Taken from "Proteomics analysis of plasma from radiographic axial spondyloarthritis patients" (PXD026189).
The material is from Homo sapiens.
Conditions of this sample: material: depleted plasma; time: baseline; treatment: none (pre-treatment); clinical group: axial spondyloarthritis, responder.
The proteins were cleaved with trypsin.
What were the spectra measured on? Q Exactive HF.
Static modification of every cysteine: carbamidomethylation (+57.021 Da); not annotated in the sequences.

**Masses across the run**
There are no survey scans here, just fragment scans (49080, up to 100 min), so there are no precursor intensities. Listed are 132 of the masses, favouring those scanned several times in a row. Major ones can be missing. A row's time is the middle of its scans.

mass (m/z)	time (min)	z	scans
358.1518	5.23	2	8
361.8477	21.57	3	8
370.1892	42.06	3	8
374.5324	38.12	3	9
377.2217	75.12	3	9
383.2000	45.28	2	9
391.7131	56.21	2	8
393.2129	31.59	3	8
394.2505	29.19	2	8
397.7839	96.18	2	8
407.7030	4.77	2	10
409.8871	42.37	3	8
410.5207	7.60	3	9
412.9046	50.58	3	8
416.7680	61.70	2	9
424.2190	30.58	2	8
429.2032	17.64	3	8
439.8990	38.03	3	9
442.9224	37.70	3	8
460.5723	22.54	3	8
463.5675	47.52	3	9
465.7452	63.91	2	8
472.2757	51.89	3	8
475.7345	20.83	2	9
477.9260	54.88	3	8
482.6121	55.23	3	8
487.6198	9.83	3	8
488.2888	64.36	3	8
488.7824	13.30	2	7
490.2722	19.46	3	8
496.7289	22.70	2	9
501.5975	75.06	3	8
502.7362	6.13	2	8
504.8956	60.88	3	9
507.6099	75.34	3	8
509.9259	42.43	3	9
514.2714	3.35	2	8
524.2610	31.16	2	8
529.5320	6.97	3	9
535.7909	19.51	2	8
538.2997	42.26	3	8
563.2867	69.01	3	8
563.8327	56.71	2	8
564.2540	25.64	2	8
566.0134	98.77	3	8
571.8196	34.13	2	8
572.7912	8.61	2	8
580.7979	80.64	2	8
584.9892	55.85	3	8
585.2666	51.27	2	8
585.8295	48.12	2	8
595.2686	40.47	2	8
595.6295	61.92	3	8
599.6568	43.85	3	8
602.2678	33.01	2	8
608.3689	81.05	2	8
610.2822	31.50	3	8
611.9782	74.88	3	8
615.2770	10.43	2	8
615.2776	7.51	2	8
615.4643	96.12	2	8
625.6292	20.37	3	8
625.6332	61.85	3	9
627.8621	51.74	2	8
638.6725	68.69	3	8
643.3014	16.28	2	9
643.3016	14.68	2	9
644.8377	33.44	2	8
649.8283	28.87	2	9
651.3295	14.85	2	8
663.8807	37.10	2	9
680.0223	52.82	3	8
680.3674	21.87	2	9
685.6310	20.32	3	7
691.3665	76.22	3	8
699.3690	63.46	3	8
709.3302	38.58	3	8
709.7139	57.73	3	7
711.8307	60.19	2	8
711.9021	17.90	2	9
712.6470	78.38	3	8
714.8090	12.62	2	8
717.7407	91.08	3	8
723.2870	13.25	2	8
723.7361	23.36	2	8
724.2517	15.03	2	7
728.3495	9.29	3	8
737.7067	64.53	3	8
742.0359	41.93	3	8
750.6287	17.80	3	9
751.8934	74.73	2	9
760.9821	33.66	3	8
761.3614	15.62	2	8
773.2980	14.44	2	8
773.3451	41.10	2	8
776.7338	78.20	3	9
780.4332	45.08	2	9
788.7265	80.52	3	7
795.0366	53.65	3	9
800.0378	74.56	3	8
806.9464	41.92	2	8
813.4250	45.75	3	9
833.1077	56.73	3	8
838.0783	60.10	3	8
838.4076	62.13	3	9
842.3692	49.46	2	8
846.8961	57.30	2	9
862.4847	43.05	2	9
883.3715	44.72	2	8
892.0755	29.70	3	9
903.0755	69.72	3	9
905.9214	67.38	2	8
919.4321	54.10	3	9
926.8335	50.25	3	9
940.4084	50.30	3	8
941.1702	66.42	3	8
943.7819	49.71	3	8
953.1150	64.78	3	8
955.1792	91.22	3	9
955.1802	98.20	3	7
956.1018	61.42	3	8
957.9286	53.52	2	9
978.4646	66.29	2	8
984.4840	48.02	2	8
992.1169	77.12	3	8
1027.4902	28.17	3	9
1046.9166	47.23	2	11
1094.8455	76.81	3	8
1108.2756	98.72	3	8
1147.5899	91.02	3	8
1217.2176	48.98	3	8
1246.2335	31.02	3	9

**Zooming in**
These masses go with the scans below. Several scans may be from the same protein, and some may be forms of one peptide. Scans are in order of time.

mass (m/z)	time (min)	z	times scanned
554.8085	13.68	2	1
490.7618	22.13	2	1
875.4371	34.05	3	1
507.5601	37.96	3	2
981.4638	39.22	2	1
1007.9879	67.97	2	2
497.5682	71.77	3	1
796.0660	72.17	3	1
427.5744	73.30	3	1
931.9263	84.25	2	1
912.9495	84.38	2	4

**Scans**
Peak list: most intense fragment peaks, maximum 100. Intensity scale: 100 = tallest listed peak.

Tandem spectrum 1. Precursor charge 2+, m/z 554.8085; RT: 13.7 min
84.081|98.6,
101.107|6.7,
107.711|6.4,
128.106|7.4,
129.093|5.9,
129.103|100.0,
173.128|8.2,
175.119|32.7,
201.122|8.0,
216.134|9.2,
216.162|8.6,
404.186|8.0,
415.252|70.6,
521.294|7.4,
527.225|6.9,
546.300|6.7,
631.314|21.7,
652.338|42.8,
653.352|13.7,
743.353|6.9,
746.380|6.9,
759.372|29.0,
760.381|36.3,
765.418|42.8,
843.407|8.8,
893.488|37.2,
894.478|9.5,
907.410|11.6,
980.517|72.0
Peak assignments:
84.081: imm K-NH3
101.107: a1
175.119: y1
216.134: b2
546.300: precursor-NH3^2
652.338: y5
765.418: y6
893.488: y7
980.517: y8
Ranked matches:
* KSQLVYQSR, confident

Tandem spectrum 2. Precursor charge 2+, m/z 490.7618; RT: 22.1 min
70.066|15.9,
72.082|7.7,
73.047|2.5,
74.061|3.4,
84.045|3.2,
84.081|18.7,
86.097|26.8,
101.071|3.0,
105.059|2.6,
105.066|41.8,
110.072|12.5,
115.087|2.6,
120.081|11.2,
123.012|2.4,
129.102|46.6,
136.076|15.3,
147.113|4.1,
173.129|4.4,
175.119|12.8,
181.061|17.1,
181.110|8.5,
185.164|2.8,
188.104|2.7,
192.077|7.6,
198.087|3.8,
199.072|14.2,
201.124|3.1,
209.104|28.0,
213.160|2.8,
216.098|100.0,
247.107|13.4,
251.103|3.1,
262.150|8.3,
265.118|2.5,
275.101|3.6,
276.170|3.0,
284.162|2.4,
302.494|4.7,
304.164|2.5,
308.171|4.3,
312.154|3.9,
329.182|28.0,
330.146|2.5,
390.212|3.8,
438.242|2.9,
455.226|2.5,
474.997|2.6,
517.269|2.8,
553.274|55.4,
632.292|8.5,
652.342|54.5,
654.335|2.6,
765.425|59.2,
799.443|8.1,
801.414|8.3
Compared with scan 1, this peptide measures about 128.09 Da lighter. Shared peaks include scan 1's y1, y5 and y6.
Peak assignments:
72.082: imm V
84.045: imm Q-NH3
86.097: imm L/I
101.071: imm Q
136.076: imm Y
175.119: y1
185.164: internal LV-CO
188.104: a2
198.087: b2-H2O
199.072: b2-NH3
213.160: internal LV
216.098: b2
262.150: y2
312.154: b3-NH3
329.182: b3
390.212: y3
438.242: y7-H2O^2
553.274: y4
652.342: y5
765.425: y6
Ranked matches:
* SQLVYQSR, confident

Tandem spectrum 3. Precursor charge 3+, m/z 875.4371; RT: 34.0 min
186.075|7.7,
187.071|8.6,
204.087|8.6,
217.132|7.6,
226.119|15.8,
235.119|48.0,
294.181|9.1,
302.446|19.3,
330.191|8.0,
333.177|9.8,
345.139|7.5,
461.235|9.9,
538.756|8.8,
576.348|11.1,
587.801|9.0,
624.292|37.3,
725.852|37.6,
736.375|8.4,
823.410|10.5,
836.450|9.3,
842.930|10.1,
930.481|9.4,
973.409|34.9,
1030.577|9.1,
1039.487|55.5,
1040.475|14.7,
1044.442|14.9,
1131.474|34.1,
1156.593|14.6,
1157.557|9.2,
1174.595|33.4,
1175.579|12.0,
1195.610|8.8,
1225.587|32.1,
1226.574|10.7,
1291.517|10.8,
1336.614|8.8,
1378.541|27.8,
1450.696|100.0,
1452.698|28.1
Peak assignments:
226.119: internal QP
235.119: b2
294.181: y2
330.191: b3-H2O
576.348: y5
587.801: b10^2
725.852: y13^2
736.375: y6
823.410: y7
930.481: b8
1039.487: y9
1156.593: b10-H2O
1157.557: b10-NH3
1174.595: b10
1225.587: y11
1336.614: y12-NH3
1450.696: y13
Ranked matches:
* HPLKPDNQPFPQSVSESCPGKFK, probable
Likely interfering peptide: ADGESCSASMMYQEGK, 2+, precursor 875.84. Ions: b2 187.071, y3 333.177, y4 461.235, y8 973.409, y9 1044.442, y10 1131.474, y11 1291.517, y12 1378.541

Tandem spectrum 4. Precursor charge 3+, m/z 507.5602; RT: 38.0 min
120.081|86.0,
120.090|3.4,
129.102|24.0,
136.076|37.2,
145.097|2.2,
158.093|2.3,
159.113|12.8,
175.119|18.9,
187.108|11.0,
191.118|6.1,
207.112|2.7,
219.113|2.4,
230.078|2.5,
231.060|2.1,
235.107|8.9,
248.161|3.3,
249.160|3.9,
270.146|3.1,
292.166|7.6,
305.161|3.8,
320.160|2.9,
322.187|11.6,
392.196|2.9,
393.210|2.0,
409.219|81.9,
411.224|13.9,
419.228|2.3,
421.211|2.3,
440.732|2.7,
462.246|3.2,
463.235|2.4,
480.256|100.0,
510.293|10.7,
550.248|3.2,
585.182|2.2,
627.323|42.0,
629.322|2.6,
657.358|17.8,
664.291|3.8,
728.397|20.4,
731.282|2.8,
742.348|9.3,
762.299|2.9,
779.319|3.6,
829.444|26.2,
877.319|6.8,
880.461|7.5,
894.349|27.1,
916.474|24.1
Peak assignments:
120.081: imm F
136.076: imm Y
158.093: y1-NH3
175.119: y1
191.118: internal FA-CO
207.112: internal SF-CO
219.113: internal FA
230.078: internal ND
231.060: internal DD
235.107: internal SF
292.166: b2
305.161: y2-NH3
322.187: y2
392.196: y3-NH3
393.210: a3
409.219: y3
421.211: b3
462.246: y4-H2O
463.235: y4-NH3
480.256: y4
550.248: b4
627.323: y5
664.291: b5
742.348: y6
762.299: b6-NH3
779.319: b6
877.319: b7-NH3
894.349: b7
Ranked matches:
* YKEENDDFASFR, confident
Likely interfering peptide: VSTAFVYTK, 2+, precursor 508.28. Ions: b2 187.108, y2 248.161, y3 411.224, y4 510.293, y5 657.358, y6 728.397, y7 829.444, y8 916.474

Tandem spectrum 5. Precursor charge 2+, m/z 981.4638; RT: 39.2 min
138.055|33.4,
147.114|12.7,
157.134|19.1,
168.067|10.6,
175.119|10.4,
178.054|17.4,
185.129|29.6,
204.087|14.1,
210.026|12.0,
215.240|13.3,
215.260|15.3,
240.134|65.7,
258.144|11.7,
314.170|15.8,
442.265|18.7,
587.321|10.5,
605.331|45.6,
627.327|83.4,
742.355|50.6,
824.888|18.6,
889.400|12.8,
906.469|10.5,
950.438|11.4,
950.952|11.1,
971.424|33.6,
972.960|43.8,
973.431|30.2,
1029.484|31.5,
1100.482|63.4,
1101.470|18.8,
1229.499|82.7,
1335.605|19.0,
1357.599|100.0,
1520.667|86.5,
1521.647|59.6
Against scan 4, this peptide measures about 441.25 Da heavier. Recurring here: that scan's y1, y5 and y6. Shifted by that mass: scan 4's b7 to 1335.605 (b11 here).
Peak assignments:
157.134: a2
175.119: y1
185.129: b2
240.134: internal EK-H2O
258.144: internal EK
314.170: b3
442.265: b4
587.321: b5-H2O
605.331: b5
627.327: y5
742.355: y6
824.888: y13^2
889.400: y14^2
971.424: y8
972.960: precursor-NH3^2
1100.482: y9
1229.499: y10
1335.605: b11
1357.599: y11
1520.667: y12
Ranked matches:
* ALEKYKEENDDFASFR, confident

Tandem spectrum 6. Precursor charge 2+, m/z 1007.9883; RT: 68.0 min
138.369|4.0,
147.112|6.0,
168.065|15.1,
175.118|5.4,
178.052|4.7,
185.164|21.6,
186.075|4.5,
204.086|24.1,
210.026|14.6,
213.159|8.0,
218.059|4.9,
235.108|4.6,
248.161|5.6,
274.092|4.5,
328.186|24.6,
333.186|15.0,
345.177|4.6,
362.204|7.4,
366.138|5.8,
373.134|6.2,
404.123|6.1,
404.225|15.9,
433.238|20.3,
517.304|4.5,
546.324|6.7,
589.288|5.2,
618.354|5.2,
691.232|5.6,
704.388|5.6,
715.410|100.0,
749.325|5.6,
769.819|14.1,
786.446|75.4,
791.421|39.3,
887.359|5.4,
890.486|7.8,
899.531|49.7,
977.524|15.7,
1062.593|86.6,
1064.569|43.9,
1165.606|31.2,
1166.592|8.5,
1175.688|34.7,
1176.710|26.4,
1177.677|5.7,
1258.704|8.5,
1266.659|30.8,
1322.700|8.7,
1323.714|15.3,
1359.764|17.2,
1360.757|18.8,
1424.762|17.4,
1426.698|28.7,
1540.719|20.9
Peak assignments:
147.112: y1
185.164: a2
213.159: b2
248.161: y2
328.186: b3
345.177: y3-NH3
362.204: y3
433.238: y4
546.324: y5
589.288: b5
704.388: y7
749.325: b6
791.421: y8
890.486: y9
977.524: y10
1064.569: y11
1165.606: y12
1266.659: y13
1426.698: y14
1540.719: y15
Ranked matches:
* VIDFNCTTSSVSSALANTK, confident

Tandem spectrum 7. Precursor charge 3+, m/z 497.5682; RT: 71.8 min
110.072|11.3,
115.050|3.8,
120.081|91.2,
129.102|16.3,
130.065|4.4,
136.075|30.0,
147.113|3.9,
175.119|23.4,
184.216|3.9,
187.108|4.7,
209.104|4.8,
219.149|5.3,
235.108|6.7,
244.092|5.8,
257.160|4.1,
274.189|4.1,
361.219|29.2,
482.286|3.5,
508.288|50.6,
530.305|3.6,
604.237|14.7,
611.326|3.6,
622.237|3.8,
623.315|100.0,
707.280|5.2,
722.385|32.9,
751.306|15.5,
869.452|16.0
Peak assignments:
115.050: b2
120.081: imm F
136.075: imm Y
175.119: y1
187.108: internal SV
235.108: internal FS
244.092: b3
257.160: y2-NH3
274.189: y2
361.219: y3
508.288: y4
604.237: b7-H2O
623.315: y5
722.385: y6
751.306: b8-H2O
869.452: y7
Ranked matches:
* GGEGTGYFVDFSVR, confident

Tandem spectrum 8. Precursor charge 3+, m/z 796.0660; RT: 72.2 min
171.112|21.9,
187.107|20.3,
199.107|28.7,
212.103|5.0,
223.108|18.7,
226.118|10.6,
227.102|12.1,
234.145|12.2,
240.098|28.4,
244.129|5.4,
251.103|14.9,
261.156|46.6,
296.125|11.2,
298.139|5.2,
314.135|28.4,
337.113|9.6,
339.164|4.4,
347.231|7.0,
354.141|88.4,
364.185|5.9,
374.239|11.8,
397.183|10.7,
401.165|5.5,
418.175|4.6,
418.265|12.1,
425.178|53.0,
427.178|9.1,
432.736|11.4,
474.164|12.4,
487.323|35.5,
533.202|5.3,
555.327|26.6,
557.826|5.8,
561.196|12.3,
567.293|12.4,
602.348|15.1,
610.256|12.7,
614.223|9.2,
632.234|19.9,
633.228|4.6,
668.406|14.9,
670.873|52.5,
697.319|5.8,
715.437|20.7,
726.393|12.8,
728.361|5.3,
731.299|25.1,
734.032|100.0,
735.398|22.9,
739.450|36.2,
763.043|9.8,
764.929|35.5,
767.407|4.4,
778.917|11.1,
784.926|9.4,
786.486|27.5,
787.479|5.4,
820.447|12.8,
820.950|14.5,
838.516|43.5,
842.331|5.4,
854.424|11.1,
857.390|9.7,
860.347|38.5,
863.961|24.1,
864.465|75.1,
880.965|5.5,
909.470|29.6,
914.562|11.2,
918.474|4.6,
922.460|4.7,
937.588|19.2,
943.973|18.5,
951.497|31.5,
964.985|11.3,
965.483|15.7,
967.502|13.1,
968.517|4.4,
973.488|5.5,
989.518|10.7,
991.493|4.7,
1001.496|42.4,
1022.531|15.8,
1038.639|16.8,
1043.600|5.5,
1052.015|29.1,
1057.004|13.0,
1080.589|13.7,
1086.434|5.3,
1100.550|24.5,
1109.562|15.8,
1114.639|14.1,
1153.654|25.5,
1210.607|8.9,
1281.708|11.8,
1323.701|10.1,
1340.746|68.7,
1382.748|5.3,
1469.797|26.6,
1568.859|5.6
Peak assignments:
187.107: b2
244.129: y2-NH3
261.156: y2
296.125: internal PTD-H2O
298.139: internal PEA
314.135: internal PTD
374.239: y3
401.165: internal SPTD
418.175: internal CSAV
474.164: internal PTDC
487.323: y4
557.826: y10^2
561.196: internal PTDCS
602.348: y5
632.234: internal PTDCSA
670.873: y12^2
715.437: y6
726.393: y13-H2O^2
734.032: y20^3
735.398: y13^2
763.043: y21^3
784.926: y14^2
786.486: y7
820.447: y15^2
820.950: y15^2 iso1
863.961: y16^2
914.562: y8
943.973: y17^2
1001.496: y18^2
1043.600: y9
1052.015: y19^2
1100.550: y20^2
1114.639: y10
1323.701: y12-NH3
1340.746: y12
1469.797: y13
1568.859: y14
Ranked matches:
* VSPTDCSAVEPEAEKALDLINK, confident

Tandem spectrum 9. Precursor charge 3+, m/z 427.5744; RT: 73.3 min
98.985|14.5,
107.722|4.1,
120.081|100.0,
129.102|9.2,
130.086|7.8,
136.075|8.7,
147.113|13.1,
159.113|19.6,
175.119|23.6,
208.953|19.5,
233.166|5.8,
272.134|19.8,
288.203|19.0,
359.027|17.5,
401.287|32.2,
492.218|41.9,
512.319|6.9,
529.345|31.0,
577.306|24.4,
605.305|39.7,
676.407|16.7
Peak assignments:
120.081: imm F
136.075: imm Y
175.119: y1
272.134: b2
288.203: y2
401.287: y3
492.218: b4
512.319: y4-NH3
529.345: y4
577.306: a5
605.305: b5
676.407: y5
Ranked matches:
* RDGYLFQLLR, confident

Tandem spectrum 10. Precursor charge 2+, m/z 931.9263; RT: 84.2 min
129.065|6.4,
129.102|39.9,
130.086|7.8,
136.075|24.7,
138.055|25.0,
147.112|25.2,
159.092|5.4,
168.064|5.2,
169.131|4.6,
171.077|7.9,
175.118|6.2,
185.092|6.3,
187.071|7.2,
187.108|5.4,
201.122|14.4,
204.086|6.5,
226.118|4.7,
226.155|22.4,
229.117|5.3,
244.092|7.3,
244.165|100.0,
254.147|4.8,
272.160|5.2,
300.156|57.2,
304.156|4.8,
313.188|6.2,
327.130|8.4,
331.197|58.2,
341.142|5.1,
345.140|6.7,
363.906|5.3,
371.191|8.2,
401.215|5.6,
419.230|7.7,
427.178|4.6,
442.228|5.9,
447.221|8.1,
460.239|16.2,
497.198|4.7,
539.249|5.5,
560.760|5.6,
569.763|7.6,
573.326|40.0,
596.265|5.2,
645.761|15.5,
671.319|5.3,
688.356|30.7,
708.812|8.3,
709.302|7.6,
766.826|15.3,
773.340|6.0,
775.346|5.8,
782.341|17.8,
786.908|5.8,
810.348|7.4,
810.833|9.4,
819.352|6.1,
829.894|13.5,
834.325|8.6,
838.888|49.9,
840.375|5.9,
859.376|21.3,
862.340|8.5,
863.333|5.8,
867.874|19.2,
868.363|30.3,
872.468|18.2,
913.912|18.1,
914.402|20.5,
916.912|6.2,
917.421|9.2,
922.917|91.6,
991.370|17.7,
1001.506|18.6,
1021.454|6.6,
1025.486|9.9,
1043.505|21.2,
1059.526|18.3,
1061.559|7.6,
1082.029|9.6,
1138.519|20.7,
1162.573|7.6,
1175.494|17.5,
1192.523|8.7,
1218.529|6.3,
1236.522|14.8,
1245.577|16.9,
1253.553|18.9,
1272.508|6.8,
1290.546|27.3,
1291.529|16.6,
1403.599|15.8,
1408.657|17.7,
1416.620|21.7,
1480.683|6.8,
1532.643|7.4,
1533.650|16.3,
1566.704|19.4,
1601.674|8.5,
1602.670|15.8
Peak assignments: none made
Ranked matches: no reliable match

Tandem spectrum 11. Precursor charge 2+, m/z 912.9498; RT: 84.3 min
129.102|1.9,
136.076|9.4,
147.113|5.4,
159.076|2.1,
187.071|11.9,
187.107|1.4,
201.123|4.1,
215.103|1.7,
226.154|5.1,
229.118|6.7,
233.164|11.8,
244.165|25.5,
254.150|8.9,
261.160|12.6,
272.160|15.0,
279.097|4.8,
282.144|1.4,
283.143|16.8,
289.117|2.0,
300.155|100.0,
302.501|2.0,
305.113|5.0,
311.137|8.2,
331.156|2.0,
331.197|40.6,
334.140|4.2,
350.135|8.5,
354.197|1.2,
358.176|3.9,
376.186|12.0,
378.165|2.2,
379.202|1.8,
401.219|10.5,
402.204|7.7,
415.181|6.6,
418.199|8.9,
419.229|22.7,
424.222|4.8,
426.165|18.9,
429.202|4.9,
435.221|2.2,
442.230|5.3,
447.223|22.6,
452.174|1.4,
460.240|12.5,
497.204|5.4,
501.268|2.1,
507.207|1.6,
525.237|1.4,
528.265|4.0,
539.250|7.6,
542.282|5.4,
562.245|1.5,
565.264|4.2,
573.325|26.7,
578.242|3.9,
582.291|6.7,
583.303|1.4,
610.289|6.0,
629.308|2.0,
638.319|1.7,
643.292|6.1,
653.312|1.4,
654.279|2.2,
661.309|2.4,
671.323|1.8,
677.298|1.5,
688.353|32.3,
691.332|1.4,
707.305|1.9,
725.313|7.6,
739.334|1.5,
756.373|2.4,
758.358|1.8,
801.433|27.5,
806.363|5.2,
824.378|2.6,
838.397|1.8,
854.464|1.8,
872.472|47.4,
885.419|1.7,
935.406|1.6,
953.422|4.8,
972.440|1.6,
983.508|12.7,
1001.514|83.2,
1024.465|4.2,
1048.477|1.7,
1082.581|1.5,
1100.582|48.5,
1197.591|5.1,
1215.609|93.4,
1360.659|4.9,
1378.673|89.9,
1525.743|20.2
Peak assignments:
129.102: y1-H2O
136.076: imm Y
147.113: y1
159.076: a2
187.071: b2
187.107: internal DV-CO
201.123: internal DL-CO
215.103: internal DV
226.154: y2-H2O
229.118: internal DL
233.164: internal LF-CO
244.165: y2
261.160: internal LF
272.160: a3
279.097: internal YD
282.144: b3-H2O
283.143: internal FY-CO
300.155: b3
311.137: internal FY
331.197: y3
376.186: internal DLF
378.165: internal YDV
415.181: internal DVEA
419.229: a4
424.222: internal LFY
426.165: internal FYD
442.230: y4-H2O
447.223: b4
460.240: y4
507.207: internal YDVE
525.237: internal FYDV
539.250: internal DLFY
542.282: y10-NH3^2
573.325: y5
582.291: a5
610.289: b5
671.323: y6-NH3
688.353: y6
707.305: b6-H2O
725.313: b6
801.433: y7
806.363: b7-H2O
824.378: b7
854.464: y8-H2O
872.472: y8
935.406: b8-H2O
953.422: b8
983.508: y9-H2O
1001.514: y9
1024.465: b9
1082.581: y10-H2O
1100.582: y10
1197.591: y11-H2O
1215.609: y11
1360.659: y12-H2O
1378.673: y12
1525.743: y13
Ranked matches:
* ADLFYDVEALDLESPK, confident

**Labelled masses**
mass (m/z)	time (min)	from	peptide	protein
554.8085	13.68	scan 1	KSQLVYQSR	LGALS3BP
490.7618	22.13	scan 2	SQLVYQSR	LGALS3BP
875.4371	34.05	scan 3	HPLKPDNQPFPQSVSESCPGKFK	HRG
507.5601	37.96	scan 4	YKEENDDFASFR	HRG
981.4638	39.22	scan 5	ALEKYKEENDDFASFR	HRG
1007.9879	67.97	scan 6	VIDFNCTTSSVSSALANTK	HRG
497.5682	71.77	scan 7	GGEGTGYFVDFSVR	HRG
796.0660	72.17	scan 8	VSPTDCSAVEPEAEKALDLINK	HRG
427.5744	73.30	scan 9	RDGYLFQLLR	HRG
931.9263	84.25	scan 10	unassigned	-
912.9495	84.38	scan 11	ADLFYDVEALDLESPK	HRG

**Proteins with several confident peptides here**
- Scans 1 and 2: 2 peptides of Galectin-3-binding protein (LGALS3BP, Q08380). These scans cover residues 427-435 of its 585 residues.
- Scans 3, 4, 5, 6, 7, 8, 9 and 11: 8 peptides of Histidine-rich glycoprotein (HRG, P04196). These scans cover residues 19-40, 43-52, 121-139, 161-176, 188-201, 220-235 and 487-509 of its 525 residues.